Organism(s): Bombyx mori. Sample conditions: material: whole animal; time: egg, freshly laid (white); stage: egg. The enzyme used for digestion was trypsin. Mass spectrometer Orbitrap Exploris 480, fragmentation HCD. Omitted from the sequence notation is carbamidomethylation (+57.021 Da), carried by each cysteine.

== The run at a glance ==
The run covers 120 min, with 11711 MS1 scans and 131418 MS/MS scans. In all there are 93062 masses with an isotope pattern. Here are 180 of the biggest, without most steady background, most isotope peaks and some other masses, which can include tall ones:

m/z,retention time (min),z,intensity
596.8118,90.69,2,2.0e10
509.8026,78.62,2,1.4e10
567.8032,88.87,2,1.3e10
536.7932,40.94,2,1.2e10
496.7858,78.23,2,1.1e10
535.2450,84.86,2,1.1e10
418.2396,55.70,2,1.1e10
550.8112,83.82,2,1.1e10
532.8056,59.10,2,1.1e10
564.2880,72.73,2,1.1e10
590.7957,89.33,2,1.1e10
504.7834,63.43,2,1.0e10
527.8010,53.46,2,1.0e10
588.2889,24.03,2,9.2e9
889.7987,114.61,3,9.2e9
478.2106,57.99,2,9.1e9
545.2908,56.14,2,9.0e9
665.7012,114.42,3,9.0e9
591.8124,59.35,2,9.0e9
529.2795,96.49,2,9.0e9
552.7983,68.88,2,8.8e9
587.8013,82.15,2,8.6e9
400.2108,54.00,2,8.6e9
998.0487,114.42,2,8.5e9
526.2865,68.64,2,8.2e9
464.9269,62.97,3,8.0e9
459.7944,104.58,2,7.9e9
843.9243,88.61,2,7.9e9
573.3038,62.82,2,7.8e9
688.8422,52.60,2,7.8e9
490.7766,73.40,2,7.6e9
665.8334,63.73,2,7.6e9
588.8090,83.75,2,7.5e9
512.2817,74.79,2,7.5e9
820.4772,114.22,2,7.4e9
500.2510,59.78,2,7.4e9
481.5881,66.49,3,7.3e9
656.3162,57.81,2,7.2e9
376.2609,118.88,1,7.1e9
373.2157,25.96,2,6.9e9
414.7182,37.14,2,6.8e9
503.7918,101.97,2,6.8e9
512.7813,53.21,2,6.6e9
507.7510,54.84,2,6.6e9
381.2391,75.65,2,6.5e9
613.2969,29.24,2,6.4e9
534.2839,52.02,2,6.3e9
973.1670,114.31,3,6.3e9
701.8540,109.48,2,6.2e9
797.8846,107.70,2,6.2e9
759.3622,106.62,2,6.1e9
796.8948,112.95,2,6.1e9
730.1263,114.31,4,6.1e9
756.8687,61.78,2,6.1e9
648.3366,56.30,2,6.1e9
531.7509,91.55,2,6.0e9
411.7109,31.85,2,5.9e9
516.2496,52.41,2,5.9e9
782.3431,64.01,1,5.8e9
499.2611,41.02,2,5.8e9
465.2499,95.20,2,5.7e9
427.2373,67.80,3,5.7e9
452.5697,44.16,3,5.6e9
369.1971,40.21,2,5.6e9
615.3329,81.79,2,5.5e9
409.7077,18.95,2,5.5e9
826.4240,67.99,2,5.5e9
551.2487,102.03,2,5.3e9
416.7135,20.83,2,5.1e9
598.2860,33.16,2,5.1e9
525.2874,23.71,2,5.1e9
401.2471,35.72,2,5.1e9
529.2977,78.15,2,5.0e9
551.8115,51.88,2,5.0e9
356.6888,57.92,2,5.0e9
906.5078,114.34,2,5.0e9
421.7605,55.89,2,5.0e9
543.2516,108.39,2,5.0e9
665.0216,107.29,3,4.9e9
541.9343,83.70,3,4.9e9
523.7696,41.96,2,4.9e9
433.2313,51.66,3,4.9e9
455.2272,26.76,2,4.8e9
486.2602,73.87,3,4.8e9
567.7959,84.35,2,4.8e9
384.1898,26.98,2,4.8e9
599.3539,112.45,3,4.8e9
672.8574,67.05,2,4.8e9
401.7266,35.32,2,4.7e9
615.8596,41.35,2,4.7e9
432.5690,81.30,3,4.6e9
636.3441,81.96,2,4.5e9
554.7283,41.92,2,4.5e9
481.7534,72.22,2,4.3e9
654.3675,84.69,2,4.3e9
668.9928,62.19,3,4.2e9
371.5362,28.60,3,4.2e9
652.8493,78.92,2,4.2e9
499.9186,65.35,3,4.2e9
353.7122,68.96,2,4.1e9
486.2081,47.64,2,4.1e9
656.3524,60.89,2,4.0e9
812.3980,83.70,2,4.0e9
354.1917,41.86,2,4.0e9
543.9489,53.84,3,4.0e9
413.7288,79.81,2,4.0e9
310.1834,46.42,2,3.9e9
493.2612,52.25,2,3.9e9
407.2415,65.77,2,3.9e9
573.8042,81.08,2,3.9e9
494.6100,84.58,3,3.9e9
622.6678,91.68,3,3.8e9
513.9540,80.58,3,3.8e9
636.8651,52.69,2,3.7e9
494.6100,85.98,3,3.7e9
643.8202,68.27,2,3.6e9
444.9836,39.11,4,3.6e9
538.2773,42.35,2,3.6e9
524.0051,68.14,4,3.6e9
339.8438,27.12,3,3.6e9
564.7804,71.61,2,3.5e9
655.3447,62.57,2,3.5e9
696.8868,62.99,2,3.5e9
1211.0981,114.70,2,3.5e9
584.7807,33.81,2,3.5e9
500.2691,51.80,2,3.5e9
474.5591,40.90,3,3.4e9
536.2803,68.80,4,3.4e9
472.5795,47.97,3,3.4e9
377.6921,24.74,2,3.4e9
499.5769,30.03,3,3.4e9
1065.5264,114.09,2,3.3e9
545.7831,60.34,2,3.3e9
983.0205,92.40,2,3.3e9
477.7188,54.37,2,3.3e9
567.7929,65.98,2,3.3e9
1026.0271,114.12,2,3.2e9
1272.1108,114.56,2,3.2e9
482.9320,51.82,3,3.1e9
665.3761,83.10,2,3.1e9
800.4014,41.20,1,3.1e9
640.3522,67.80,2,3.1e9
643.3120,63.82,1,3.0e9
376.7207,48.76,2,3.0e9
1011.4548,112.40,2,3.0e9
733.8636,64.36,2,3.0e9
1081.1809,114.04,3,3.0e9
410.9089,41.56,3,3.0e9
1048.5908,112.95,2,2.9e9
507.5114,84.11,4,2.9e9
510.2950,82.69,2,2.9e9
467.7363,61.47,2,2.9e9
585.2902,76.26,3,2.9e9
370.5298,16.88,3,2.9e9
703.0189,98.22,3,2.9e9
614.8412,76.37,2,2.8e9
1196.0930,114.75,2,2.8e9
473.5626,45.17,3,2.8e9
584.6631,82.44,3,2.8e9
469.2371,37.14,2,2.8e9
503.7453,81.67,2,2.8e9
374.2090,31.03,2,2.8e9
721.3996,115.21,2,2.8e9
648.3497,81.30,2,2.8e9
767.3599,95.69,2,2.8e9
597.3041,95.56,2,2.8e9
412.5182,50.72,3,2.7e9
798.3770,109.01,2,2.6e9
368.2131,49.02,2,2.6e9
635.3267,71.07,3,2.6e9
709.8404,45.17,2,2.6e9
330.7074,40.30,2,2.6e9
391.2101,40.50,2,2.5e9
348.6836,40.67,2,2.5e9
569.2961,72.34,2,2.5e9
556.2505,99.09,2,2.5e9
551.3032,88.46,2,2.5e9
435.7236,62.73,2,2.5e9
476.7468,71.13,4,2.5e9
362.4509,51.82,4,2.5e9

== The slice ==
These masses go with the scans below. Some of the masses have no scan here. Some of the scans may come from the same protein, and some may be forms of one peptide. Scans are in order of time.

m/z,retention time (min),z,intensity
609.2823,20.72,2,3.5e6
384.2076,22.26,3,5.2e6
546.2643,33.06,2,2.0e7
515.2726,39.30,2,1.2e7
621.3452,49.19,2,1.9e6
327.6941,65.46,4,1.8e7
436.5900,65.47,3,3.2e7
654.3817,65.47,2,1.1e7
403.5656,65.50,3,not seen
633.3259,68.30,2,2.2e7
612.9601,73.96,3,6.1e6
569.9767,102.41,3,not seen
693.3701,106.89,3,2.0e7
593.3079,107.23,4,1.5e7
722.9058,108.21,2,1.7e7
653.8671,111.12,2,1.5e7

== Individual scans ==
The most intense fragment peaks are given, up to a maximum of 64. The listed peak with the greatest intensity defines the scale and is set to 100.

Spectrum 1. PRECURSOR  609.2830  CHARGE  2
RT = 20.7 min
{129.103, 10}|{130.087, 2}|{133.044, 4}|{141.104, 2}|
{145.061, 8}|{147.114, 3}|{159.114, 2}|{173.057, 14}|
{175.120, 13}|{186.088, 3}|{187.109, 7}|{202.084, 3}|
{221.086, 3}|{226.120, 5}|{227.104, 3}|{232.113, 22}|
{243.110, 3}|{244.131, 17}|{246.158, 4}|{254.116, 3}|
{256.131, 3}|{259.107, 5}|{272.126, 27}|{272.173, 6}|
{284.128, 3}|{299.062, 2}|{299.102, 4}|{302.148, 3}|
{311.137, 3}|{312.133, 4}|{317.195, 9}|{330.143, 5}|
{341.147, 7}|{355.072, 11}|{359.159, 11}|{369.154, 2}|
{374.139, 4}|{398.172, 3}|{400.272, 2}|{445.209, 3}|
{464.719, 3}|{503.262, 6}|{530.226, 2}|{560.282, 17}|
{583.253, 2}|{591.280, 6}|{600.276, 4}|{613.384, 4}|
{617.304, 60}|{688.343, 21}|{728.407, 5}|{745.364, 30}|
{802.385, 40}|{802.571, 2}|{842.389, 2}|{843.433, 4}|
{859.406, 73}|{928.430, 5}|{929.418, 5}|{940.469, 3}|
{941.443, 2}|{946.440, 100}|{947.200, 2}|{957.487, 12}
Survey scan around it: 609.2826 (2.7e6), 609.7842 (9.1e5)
Matched peaks:
y1 +R: 175.120
y2 +A: 246.158
y3 +A: 317.195
y5 +GE: 503.262
y6 +G: 560.282
y7 +G: 617.304
y8 +A: 688.343
y9 +G: 745.364
y10 +G: 802.385
y11 +G: 859.406
y12 +S: 946.440
b2 +N[Deamidated]G: 173.057
b3 +V: 272.126
b4 +S: 359.159
b7 +GGG: 530.226
y12-H2O: 928.430
y12-NH3: 929.418
y12-H2O++: 464.719
b3-H2O: 254.116
b4-H2O: 341.147
b5-H2O: 398.172
b8-H2O: 583.253
a2: 145.061
a3: 244.131
parent-H2O++: 600.276
internal VS-CO: 159.114
internal GGA: 186.088
internal VS: 187.109
internal SGG: 202.084
internal GGGA: 243.110
internal SGGG: 259.107
Proposed peptide: N[Deamidated]GVSGGGAGGGEAAR
Posterior probability: 98%
Other candidates: none
Source protein: Agenet-like domain-containing protein (A0A8R2LVM1)

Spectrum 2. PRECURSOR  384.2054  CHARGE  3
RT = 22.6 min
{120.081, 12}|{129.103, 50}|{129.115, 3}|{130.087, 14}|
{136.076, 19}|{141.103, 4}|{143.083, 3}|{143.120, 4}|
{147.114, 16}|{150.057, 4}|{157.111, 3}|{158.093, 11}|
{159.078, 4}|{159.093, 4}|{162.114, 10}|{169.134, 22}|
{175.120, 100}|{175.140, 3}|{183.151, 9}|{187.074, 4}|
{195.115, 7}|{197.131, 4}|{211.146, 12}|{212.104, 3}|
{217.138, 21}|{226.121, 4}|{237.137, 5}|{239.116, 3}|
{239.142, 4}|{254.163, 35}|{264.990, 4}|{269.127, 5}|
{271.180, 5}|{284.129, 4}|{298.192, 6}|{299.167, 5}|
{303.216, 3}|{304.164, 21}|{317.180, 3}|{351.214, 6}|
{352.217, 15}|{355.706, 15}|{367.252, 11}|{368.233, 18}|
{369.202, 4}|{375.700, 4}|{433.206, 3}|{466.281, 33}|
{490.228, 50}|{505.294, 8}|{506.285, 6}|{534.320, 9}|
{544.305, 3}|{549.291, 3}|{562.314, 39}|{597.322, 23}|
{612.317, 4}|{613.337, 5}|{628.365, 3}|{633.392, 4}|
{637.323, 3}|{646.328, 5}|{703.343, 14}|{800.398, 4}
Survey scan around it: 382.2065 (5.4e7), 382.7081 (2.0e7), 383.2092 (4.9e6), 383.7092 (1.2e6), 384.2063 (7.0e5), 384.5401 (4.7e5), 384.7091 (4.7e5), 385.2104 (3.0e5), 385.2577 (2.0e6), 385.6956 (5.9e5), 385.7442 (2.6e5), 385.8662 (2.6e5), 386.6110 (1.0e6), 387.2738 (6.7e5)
Matched peaks:
y1 +R: 175.120
y2 +E: 304.164
y3 +E: 433.206
y4 +G: 490.228
y6 +GV: 646.328
y7 +G: 703.343
y8 +P: 800.398
b2 +RP: 254.163
b3 +P: 351.214
b5 +PG: 505.294
b6 +G: 562.314
y1-H2O: 157.111
y1-NH3: 158.093
b2-NH3: 237.137
b6-H2O: 544.305
a1: 129.115
a6: 534.320
internal GE-CO: 159.078
internal GE: 187.074
internal PP: 195.115
internal PGG: 212.104
Proposed peptide: RPPPGGVGEER
Posterior probability: 99%
Other candidates: none
Source protein: Agenet-like domain-containing protein (A0A8R2LVM1)

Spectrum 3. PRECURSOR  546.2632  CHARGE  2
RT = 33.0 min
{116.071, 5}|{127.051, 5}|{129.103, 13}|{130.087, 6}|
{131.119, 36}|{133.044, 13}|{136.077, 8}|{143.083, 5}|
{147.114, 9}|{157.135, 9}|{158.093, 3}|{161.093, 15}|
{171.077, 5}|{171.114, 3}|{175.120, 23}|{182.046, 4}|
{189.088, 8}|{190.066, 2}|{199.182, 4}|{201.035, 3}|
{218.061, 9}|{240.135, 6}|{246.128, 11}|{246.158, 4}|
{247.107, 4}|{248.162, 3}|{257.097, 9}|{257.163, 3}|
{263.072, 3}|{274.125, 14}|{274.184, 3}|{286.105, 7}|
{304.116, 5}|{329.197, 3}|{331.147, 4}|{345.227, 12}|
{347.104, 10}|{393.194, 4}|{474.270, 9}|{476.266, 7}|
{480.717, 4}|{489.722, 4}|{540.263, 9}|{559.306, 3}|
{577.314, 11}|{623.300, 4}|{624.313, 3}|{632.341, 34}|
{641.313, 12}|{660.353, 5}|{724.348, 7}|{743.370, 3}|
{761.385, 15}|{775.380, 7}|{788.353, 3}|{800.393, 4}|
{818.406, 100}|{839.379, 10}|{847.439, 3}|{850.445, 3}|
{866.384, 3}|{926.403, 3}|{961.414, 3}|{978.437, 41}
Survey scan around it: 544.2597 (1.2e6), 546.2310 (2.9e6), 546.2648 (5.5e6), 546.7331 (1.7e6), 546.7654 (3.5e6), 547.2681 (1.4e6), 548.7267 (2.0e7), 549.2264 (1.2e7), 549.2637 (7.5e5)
Matched peaks:
y1 +R: 175.120
y3 +AV: 345.227
y4 +E: 474.270
y6 +SA: 632.341
y7 +E: 761.385
y8 +G: 818.406
y9 +C: 978.437
y9++: 489.722
b2 +IC: 274.125
b3 +G: 331.147
y1-NH3: 158.093
y2-NH3: 257.163
y7-H2O: 743.370
y8-H2O: 800.393
y9-NH3: 961.414
y9-H2O++: 480.717
a2: 246.128
internal AV: 171.114
internal CG-CO: 190.066
internal CG: 218.061
internal CGE: 347.104
imm. C(cam): 133.044
Proposed peptide: ICGESAEAVR
Posterior probability: 99%
Other candidates: none
Source protein: Agenet-like domain-containing protein (A0A8R2LVM1)
Probable co-eluting peptide: TSDM[Oxidation]TFM[Oxidation]AR, 2+, precursor 546.23. Ions: b2 189.088, y2 246.158, b3 304.116, y3 393.194, y4 540.263, y5 641.313, y6 788.353

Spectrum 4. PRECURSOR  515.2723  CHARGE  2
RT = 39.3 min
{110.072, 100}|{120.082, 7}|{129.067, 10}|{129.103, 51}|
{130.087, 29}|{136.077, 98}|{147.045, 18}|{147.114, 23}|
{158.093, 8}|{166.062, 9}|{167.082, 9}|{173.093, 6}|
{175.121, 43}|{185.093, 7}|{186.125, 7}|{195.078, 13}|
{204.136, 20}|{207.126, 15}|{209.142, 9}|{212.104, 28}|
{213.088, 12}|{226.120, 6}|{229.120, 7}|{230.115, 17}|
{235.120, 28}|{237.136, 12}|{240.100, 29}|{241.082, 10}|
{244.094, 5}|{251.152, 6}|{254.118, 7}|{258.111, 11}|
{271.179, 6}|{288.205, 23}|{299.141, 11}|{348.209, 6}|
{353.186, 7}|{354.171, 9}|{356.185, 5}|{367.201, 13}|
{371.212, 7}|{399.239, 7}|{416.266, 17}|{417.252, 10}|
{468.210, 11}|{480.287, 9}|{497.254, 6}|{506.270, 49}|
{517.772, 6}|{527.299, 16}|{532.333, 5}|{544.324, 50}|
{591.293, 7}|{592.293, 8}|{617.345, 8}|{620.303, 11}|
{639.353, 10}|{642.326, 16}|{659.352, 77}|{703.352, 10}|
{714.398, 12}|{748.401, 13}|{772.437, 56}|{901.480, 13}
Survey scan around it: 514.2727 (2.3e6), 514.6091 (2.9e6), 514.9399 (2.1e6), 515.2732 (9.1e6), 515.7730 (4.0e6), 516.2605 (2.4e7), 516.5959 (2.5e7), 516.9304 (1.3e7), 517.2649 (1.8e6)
Matched peaks:
y1 +R: 175.121
y2 +L: 288.205
y3 +Q: 416.266
y4 +Q: 544.324
y5 +D: 659.352
y6 +I: 772.437
y7 +E: 901.480
b2 +QE: 258.111
y1-NH3: 158.093
y2-NH3: 271.179
y3-NH3: 399.239
y4-NH3: 527.299
y5-NH3: 642.326
b2-H2O: 240.100
b2-NH3: 241.082
b3-H2O: 353.186
b3-NH3: 354.171
b4-H2O: 468.210
a2: 230.115
parent-H2O++: 506.270
internal ID: 229.120
internal DQ: 244.094
Proposed peptide: QEIDQQLR
Posterior probability: 99%
Other candidates: none
Source protein: Agenet-like domain-containing protein (A0A8R2LVM1)

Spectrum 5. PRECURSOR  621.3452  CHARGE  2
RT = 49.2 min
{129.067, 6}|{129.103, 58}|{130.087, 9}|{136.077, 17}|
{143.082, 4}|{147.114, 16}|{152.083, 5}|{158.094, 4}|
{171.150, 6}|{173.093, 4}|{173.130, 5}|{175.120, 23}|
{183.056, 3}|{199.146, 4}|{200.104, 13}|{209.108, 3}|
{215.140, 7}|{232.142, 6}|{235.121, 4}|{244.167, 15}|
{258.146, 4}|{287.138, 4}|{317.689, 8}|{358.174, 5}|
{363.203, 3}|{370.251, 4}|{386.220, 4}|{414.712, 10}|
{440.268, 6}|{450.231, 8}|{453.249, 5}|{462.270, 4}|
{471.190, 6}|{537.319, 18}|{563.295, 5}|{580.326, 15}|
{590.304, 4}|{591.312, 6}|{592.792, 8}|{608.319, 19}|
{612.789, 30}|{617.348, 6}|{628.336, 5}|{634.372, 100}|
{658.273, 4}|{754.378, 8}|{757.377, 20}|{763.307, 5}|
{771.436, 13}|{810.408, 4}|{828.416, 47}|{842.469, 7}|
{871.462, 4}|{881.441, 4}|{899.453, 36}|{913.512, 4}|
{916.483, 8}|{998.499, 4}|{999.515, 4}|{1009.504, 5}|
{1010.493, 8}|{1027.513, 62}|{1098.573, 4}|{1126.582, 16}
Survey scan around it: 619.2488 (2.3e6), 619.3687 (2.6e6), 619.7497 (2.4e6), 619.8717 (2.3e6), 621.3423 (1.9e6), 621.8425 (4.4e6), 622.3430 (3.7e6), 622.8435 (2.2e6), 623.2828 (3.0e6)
Matched peaks:
y1 +R: 175.120
y4 +PPA: 440.268
y5 +P: 537.319
y6 +P: 634.372
y6++: 317.689
y7 +H: 771.436
y7++: 386.220
y8 +A: 842.469
y9 +A: 913.512
b3 +LGS: 258.146
b7: 608.319
y1-NH3: 158.094
y6-NH3: 617.348
b6-H2O: 453.249
b7-H2O: 590.304
a7: 580.326
internal GSAA: 287.138
internal PPPA: 363.203
Proposed peptide: LGSAAAHPPPPAR
Posterior probability: 99%
Other candidates: none
Source protein: Agenet-like domain-containing protein (A0A8R2LVM1)

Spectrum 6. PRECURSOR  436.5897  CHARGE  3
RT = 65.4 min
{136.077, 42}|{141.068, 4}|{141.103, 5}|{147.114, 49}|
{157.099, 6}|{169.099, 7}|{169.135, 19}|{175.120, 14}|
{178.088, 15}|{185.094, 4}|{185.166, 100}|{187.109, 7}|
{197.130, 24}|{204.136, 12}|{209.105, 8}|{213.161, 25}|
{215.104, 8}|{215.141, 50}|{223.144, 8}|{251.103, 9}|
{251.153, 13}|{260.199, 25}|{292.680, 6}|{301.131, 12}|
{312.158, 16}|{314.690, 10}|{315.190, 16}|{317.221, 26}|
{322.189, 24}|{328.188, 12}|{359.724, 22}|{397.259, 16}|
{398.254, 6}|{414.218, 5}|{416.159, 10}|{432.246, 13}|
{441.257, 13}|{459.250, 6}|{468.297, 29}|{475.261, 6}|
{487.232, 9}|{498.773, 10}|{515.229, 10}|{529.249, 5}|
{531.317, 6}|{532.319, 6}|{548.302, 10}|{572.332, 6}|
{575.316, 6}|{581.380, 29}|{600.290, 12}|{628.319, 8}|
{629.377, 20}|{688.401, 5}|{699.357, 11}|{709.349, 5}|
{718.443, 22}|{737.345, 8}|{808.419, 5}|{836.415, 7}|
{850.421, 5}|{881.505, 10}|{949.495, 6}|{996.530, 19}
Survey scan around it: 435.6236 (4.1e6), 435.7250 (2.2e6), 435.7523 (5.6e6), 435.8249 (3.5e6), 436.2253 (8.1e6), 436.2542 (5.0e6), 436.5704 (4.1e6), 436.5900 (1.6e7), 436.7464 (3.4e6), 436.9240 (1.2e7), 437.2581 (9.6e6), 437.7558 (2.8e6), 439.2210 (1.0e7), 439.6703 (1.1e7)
Matched peaks:
y1 +K: 147.114
y2 +L: 260.199
y3 +H: 397.259
y4 +A: 468.297
y5 +I: 581.380
y6 +H: 718.443
y6++: 359.724
y7 +Y: 881.505
y7++: 441.257
y8 +D: 996.530
y8++: 498.773
y9++ +V: 548.302
b2 +VL: 213.161
a2: 185.166
internal VD-CO: 187.109
internal AH: 209.105
internal VD: 215.104
internal HI: 251.153
internal YH: 301.131
internal HIA: 322.189
internal LVD: 328.188
internal YHI: 414.218
internal DYH: 416.159
internal HIAH: 459.250
internal VDYH: 515.229
imm. Y: 136.077
Proposed peptide: VLVDYHIAHLK
Posterior probability: 99%
Other candidates: none
Source protein: Agenet-like domain-containing protein (A0A8R2LVM1)

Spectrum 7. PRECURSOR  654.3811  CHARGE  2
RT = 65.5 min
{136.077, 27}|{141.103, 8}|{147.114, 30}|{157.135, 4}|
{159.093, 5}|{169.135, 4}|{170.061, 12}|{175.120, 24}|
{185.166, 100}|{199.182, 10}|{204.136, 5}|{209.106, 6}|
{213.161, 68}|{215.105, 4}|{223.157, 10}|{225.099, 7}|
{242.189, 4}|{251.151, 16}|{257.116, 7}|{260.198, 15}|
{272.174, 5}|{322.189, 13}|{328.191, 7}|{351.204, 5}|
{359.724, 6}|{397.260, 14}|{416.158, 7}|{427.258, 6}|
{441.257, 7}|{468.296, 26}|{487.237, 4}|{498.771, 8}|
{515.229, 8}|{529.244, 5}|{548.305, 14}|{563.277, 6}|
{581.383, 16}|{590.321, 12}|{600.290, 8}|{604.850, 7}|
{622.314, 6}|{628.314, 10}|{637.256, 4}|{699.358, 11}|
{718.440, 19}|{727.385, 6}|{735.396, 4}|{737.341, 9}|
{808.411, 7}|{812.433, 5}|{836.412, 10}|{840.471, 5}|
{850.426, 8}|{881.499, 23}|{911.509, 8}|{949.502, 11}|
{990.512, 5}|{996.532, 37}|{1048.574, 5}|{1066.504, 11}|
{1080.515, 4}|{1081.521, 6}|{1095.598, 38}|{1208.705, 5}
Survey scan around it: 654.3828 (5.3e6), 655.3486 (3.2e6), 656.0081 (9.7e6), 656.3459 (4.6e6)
The same neutral mass as scan 6, at another charge and at about the same time. The peaks in common include that scan's y5, y6, y6++, y7, y7++, y8, y8++ and y9++.
Matched peaks:
y1 +K: 147.114
y2 +L: 260.198
y3 +H: 397.260
y4 +A: 468.296
y5 +I: 581.383
y6 +H: 718.440
y6++: 359.724
y7 +Y: 881.499
y7++: 441.257
y8 +D: 996.532
y8++: 498.771
y9 +V: 1095.598
y9++: 548.305
y10++ +L: 604.850
b2 +VL: 213.161
b4 +VD: 427.258
b5 +Y: 590.321
b6 +H: 727.385
b7 +I: 840.471
b8 +A: 911.509
b9 +H: 1048.574
y2-H2O: 242.189
a2: 185.166
internal AH: 209.106
internal VD: 215.105
internal HI-CO: 223.157
internal HI: 251.151
internal HIA: 322.189
internal LVD: 328.191
internal DYH: 416.158
internal VDYH: 515.229
internal DYHI: 529.244
imm. Y: 136.077
Proposed peptide: VLVDYHIAHLK
Posterior probability: 99%
Other candidates: none
Source protein: Agenet-like domain-containing protein (A0A8R2LVM1)

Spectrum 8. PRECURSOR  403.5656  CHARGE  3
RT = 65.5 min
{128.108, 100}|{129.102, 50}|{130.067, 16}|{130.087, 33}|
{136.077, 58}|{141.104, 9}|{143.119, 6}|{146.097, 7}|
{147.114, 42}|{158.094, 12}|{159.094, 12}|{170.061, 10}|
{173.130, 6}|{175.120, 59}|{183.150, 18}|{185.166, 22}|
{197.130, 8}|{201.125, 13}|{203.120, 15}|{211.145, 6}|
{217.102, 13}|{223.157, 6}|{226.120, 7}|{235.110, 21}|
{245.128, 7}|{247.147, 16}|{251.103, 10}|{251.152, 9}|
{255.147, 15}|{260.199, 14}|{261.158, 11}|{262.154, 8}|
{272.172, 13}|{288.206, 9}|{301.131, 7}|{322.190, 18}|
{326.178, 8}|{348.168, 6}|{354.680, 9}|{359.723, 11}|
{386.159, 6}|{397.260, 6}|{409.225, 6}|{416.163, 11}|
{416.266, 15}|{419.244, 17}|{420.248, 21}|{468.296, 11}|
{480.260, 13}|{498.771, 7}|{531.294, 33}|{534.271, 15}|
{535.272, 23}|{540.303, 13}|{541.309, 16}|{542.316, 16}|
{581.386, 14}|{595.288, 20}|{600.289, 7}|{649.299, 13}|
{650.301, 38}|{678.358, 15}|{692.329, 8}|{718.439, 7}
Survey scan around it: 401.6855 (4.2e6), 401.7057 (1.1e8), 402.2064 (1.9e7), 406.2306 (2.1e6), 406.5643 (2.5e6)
Against scan 6, the neutral mass is about 99.07 Da lighter. The peaks in common include that scan's y1, y2, y3, y4, y5, y6, y6++ and y8++.
Matched peaks:
y1 +K: 147.114
y2 +L: 260.199
y3 +H: 397.260
y4 +A: 468.296
y5 +I: 581.386
y6 +H: 718.439
y6++: 359.723
y8++ +DY: 498.771
y1-H2O: 129.102
y1-NH3: 130.087
a2: 185.166
internal HIA: 322.190
imm. Y: 136.077
Proposed peptide: LVDYHIAHLK
Posterior probability: 99%
Other candidates: none
Source protein: Agenet-like domain-containing protein (A0A8R2LVM1)

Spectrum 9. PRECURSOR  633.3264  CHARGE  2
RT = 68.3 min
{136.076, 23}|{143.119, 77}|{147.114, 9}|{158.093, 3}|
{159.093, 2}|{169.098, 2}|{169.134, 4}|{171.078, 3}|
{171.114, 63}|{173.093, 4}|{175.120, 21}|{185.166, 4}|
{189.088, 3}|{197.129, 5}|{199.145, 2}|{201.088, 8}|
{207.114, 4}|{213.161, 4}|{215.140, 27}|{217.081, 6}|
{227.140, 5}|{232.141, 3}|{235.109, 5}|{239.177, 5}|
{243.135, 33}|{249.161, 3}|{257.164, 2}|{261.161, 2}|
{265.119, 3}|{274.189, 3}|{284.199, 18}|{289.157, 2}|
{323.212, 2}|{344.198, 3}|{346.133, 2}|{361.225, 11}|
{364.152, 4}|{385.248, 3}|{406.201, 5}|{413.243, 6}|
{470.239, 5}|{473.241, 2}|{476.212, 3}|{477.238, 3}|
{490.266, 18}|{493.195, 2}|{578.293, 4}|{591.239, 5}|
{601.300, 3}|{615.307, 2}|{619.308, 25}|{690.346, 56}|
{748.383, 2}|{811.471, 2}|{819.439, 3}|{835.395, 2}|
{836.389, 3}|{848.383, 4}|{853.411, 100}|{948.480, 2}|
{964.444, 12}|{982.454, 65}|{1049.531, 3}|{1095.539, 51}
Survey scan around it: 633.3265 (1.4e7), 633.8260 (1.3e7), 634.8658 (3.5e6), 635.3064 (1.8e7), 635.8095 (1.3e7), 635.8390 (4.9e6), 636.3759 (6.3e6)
Matched peaks:
y1 +R: 175.120
y2 +V: 274.189
y3 +S: 361.225
y4 +E: 490.266
y5 +E: 619.308
y6 +A: 690.346
y7 +Y: 853.411
y8 +E: 982.454
y9 +L: 1095.539
b2 +AV: 171.114
b3 +L: 284.199
b4 +E: 413.243
y1-NH3: 158.093
y2-NH3: 257.164
y3-NH3: 344.198
y4-NH3: 473.241
y5-H2O: 601.300
y7-H2O: 835.395
y7-NH3: 836.389
y8-H2O: 964.444
a2: 143.119
a4: 385.248
internal AE-CO: 173.093
internal VL-CO: 185.166
internal ES-CO: 189.088
internal AE: 201.088
internal YA-CO: 207.114
internal VL: 213.161
internal LE-CO: 215.140
internal ES: 217.081
internal YA: 235.109
internal LE: 243.135
internal EYA: 364.152
internal LEY: 406.201
internal LEYA: 477.238
internal EYAE: 493.195
imm. Y: 136.076
Proposed peptide: AVLEYAEESVR
Posterior probability: 99%
Other candidates: none
Source protein: Agenet-like domain-containing protein (A0A8R2LVM1)

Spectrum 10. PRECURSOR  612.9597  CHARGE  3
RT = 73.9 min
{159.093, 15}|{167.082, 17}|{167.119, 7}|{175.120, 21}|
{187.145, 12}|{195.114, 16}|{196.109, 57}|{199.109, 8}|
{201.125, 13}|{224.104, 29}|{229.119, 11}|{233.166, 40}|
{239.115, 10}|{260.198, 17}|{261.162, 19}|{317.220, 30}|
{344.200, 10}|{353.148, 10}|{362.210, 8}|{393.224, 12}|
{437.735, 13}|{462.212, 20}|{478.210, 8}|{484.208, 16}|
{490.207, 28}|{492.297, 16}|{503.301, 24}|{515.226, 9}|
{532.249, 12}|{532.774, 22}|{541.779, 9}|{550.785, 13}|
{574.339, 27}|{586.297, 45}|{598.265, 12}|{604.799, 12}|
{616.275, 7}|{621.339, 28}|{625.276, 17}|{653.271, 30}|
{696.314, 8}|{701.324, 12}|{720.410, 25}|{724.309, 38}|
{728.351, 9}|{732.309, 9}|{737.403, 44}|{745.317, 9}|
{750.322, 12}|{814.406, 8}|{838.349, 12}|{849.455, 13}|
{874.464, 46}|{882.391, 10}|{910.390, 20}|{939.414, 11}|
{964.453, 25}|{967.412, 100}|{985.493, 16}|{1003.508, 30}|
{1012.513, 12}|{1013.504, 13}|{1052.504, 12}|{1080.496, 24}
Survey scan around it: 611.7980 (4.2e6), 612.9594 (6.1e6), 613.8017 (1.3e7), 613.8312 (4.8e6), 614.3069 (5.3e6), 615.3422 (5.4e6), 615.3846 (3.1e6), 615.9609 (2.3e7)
Matched peaks:
y1 +R: 175.120
y3 +FA: 393.224
y4 +V: 492.297
y5 +E: 621.339
y6 +V: 720.410
y7 +E: 849.455
b2 +HT: 239.115
b4 +EF: 515.226
b5 +T: 616.275
b6 +E: 745.317
b5-H2O: 598.265
Proposed peptide: HTEFTENQEVEVFAR at M+1
Posterior probability: 85%
Other candidates: none
Source protein: Agenet-like domain-containing protein (A0A8R2LVM1)

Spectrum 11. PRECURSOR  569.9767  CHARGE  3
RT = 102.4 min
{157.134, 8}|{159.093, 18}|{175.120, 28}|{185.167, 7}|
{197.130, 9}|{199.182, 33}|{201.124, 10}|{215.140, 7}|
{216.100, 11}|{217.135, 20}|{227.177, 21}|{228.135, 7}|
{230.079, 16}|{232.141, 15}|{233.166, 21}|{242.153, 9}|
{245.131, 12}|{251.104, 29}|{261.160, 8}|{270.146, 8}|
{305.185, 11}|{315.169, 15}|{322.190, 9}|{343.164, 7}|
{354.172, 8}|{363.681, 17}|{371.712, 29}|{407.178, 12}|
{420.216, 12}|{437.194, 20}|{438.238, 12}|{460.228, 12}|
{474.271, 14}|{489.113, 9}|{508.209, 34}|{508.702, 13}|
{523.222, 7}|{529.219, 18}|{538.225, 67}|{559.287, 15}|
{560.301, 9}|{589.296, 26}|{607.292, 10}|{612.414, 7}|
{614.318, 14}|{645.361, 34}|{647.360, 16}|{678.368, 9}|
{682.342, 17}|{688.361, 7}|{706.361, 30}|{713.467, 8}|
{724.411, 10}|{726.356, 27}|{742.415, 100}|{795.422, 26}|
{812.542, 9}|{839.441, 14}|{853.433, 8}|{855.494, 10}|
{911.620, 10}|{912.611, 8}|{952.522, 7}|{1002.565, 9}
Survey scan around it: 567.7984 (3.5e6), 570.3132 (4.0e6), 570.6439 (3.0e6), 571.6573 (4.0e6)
Matched peaks:
y3 +TGK: 305.185
y4 +D: 420.216
y6 +PK: 645.361
y7 +P: 742.415
y7++: 371.712
y8 +L: 855.494
y9 +F: 1002.565
b2 +FP: 245.131
b5 +FSQ: 607.292
b6 +V: 706.361
b7 +F: 853.433
y7-H2O: 724.411
a2: 217.135
a6: 678.368
internal SQV: 315.169
internal PPKD: 438.238
Proposed peptide: FPFSQVFLPPKDTGK
Posterior probability: 99%
Other candidates: none
Source protein: Agenet-like domain-containing protein (A0A8R2LVM1)
Probable co-eluting peptide: KQELEELLHDLEGR, 3+, precursor 570.30. Ions: y1 175.120, y2 232.141, y4 474.271, y5 589.296, y6 726.356, y7 839.441, y8 952.522

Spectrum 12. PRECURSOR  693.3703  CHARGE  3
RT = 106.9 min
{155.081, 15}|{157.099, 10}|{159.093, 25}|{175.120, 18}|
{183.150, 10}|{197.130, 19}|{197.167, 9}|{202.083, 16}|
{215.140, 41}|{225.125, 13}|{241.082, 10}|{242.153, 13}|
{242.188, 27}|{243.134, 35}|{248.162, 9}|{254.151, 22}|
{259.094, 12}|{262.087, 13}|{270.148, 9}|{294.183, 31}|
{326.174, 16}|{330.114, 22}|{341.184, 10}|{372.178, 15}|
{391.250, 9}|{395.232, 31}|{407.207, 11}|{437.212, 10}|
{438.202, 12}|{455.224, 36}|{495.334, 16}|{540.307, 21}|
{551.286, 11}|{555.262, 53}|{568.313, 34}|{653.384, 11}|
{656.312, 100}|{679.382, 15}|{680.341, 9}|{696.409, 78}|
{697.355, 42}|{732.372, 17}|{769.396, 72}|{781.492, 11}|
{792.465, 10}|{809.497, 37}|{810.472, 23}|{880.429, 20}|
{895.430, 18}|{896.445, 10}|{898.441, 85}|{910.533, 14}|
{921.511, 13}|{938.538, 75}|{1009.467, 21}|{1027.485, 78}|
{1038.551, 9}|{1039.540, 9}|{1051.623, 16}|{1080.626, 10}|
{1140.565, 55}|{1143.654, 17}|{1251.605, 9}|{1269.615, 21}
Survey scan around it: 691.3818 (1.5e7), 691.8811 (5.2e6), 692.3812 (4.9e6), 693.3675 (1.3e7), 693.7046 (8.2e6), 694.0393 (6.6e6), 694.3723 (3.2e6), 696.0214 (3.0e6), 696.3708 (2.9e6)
Matched peaks:
y2 +FK: 294.183
y3 +T: 395.232
y4 +C: 555.262
y5 +T: 656.312
y6 +L: 769.396
y7 +E: 898.441
y8 +E: 1027.485
y9 +L: 1140.565
y10 +E: 1269.615
b2 +KL: 242.188
b5 +PGV: 495.334
b7 +SN: 696.409
b8 +I: 809.497
b9 +E: 938.538
b10 +L: 1051.623
y7-H2O: 880.429
y8-H2O: 1009.467
y10-H2O: 1251.605
b7-NH3: 679.382
b8-NH3: 792.465
b9-NH3: 921.511
internal PG: 155.081
internal GV: 157.099
internal LT-H2O: 197.130
internal SN: 202.083
internal LT: 215.140
internal IE-H2O: 225.125
internal EE-H2O: 241.082
internal IE: 243.134
internal PGV: 254.151
internal EE: 259.094
internal TC: 262.087
internal PGVS: 341.184
internal ELE: 372.178
internal PGVSNI: 568.313
Proposed peptide: KLPGVSNIELEELTCTFK
Posterior probability: 99%
Other candidates: none
Source protein: Agenet-like domain-containing protein (A0A8R2LVM1)

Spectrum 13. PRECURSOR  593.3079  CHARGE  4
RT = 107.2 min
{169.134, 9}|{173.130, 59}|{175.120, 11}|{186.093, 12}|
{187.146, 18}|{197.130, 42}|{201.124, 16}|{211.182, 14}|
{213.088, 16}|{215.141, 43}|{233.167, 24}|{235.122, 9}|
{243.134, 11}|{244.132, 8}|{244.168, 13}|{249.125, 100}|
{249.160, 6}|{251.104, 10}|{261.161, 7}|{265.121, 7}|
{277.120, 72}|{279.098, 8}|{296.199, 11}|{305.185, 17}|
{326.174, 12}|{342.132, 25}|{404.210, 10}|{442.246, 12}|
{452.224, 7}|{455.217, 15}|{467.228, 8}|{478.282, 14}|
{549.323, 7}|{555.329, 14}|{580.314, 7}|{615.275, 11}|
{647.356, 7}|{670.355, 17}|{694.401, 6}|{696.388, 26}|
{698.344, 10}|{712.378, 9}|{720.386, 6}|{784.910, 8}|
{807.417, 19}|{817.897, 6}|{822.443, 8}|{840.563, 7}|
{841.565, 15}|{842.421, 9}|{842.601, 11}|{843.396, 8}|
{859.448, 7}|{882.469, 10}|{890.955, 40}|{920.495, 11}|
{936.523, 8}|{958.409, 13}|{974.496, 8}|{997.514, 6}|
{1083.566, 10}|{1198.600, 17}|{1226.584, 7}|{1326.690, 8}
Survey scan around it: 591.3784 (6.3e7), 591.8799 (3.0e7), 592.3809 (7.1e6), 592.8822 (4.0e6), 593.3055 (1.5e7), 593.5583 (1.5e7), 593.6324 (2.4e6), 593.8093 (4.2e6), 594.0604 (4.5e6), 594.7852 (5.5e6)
Matched peaks:
y3 +SAK: 305.185
y4 +H: 442.246
y5 +I: 555.329
y6 +D: 670.355
y7 +H: 807.417
y7++: 404.210
y8 +L: 920.495
y9 +Y: 1083.566
y10 +D: 1198.600
y11 +K: 1326.690
y12++ +L: 720.386
y13++ +E: 784.910
y14++ +D: 842.421
y15++ +P: 890.955
b2 +FE: 277.120
y2-NH3: 201.124
a2: 249.125
internal PDE: 342.132
internal PDEL: 455.217
internal PDELKD: 698.344
Proposed peptide: FEITVPDELKDYLHDIHSAK
Posterior probability: 99%
Other candidates: none
Source protein: Agenet-like domain-containing protein (A0A8R2LVM1)

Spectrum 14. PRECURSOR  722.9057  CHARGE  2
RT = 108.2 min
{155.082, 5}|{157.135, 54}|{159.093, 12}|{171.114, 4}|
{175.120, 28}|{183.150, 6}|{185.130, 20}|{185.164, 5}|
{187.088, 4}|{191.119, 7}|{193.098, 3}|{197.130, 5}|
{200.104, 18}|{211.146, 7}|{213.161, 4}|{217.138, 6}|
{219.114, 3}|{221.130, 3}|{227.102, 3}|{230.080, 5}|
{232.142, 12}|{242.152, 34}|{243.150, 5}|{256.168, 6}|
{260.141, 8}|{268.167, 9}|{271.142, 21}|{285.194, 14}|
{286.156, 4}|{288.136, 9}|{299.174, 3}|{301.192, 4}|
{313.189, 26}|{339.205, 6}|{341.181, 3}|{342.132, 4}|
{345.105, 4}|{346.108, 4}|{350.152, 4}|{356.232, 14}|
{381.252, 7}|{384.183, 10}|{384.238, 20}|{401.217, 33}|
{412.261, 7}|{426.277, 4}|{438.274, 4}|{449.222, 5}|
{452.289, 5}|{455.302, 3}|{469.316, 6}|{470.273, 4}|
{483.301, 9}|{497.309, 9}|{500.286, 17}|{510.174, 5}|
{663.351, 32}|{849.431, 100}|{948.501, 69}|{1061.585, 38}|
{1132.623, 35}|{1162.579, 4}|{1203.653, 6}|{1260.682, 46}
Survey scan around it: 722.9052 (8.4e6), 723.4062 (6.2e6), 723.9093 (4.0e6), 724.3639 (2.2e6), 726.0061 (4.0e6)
Matched peaks:
y1 +R: 175.120
y3 +PE: 401.217
y4 +V: 500.286
y5 +Y: 663.351
y6 +W: 849.431
y7 +V: 948.501
y8 +L: 1061.585
y9 +A: 1132.623
y10 +A: 1203.653
y11 +G: 1260.682
b2 +AI: 185.130
b3 +G: 242.152
b4 +A: 313.189
b6 +AL: 497.309
y2-H2O: 286.156
a2: 157.135
a4: 285.194
a6: 469.316
internal IG: 171.114
internal LV-CO: 185.164
internal VP: 197.130
internal GAA: 200.104
internal LV: 213.161
internal PE: 227.102
internal AAL: 256.168
internal WY: 350.152
internal VWY: 449.222
imm. W: 159.093
Proposed peptide: AIGAALVWYVPER
Posterior probability: 99%
Other candidates: none
Source protein: Agenet-like domain-containing protein (A0A8R2LVM1)

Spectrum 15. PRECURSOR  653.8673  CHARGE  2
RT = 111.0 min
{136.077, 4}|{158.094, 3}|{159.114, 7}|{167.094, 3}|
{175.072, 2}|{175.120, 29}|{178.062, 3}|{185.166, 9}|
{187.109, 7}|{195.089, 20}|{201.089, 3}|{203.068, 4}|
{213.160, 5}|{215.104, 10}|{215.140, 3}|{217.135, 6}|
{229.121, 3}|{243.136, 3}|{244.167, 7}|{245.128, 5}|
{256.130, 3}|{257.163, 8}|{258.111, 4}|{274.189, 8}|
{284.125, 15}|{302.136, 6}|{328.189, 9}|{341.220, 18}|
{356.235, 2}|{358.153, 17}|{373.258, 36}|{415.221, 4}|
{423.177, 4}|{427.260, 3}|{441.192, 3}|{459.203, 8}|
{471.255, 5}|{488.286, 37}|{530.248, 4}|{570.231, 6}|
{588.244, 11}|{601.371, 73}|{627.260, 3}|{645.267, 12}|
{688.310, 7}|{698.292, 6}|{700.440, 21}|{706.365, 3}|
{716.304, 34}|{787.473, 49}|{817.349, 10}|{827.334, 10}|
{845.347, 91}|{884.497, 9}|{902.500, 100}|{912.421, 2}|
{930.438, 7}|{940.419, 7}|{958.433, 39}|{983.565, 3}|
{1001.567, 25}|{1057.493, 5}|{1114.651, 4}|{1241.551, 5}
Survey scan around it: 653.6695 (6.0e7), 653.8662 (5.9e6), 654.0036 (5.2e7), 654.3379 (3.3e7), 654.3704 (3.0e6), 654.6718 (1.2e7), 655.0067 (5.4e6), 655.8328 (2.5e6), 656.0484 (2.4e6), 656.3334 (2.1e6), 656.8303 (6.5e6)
Compared with scan 11, this peptide measures about 401.19 Da lighter. The peaks in common include that scan's b2 and b6. Moved by the same mass: scan 11's y6 to 244.167 (y2 here), y7 to 341.220 (y3 here), y9 to 601.371 (y5 here).
Matched peaks:
y2 +PK: 244.167
y3 +P: 341.220
y5 +FL: 601.371
y6 +V: 700.440
b2 +FP: 245.128
b6: 706.365
a2: 217.135
Proposed peptide: FPFSQVFLPPK
Posterior probability: 90%
Other candidates: none
Source protein: Agenet-like domain-containing protein (A0A8R2LVM1)
Probable co-eluting peptide: GHYTEGAELVDSVLDVVR, 3+, precursor 653.67. Ions: y1 175.120, b2 195.089, y2 274.189, b3 358.153, y3 373.258, b4 459.203, y4 488.286, b5 588.244, b6 645.267, b7 716.304, y7 787.473, b8 845.347, y8 902.500, b9 958.433, y9 1001.567, b10 1057.493, y10 1114.651

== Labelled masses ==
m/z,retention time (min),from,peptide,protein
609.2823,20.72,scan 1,N[Deamidated]GVSGGGAGGGEAAR,Agenet-like domain-containing protein (A0A8R2LVM1)
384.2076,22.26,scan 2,RPPPGGVGEER,Agenet-like domain-containing protein (A0A8R2LVM1)
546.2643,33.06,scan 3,ICGESAEAVR,Agenet-like domain-containing protein (A0A8R2LVM1)
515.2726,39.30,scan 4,QEIDQQLR,Agenet-like domain-containing protein (A0A8R2LVM1)
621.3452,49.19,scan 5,LGSAAAHPPPPAR,Agenet-like domain-containing protein (A0A8R2LVM1)
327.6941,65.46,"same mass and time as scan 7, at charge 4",VLVDYHIAHLK,Agenet-like domain-containing protein (A0A8R2LVM1)
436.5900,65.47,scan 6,VLVDYHIAHLK,Agenet-like domain-containing protein (A0A8R2LVM1)
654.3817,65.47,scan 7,VLVDYHIAHLK,Agenet-like domain-containing protein (A0A8R2LVM1)
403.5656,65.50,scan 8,LVDYHIAHLK,Agenet-like domain-containing protein (A0A8R2LVM1)
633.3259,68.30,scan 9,AVLEYAEESVR,Agenet-like domain-containing protein (A0A8R2LVM1)
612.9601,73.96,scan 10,HTEFTENQEVEVFAR at M+1,Agenet-like domain-containing protein (A0A8R2LVM1)
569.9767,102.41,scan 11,FPFSQVFLPPKDTGK,Agenet-like domain-containing protein (A0A8R2LVM1)
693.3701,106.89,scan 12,KLPGVSNIELEELTCTFK,Agenet-like domain-containing protein (A0A8R2LVM1)
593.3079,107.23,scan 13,FEITVPDELKDYLHDIHSAK,Agenet-like domain-containing protein (A0A8R2LVM1)
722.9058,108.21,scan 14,AIGAALVWYVPER,Agenet-like domain-containing protein (A0A8R2LVM1)
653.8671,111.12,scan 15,FPFSQVFLPPK,Agenet-like domain-containing protein (A0A8R2LVM1)

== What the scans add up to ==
- Scans 1, 2, 3, 4, 5, 6, 7, 8, 9, 10, 11, 12, 13, 14 and 15: 14 peptides of Agenet-like domain-containing protein (A0A8R2LVM1). These scans cover residues 42-71, 130-149, 160-172, 254-281, 285-295, 359-369, 379-386, 389-401, 407-417 and 518-532 of its 547 residues.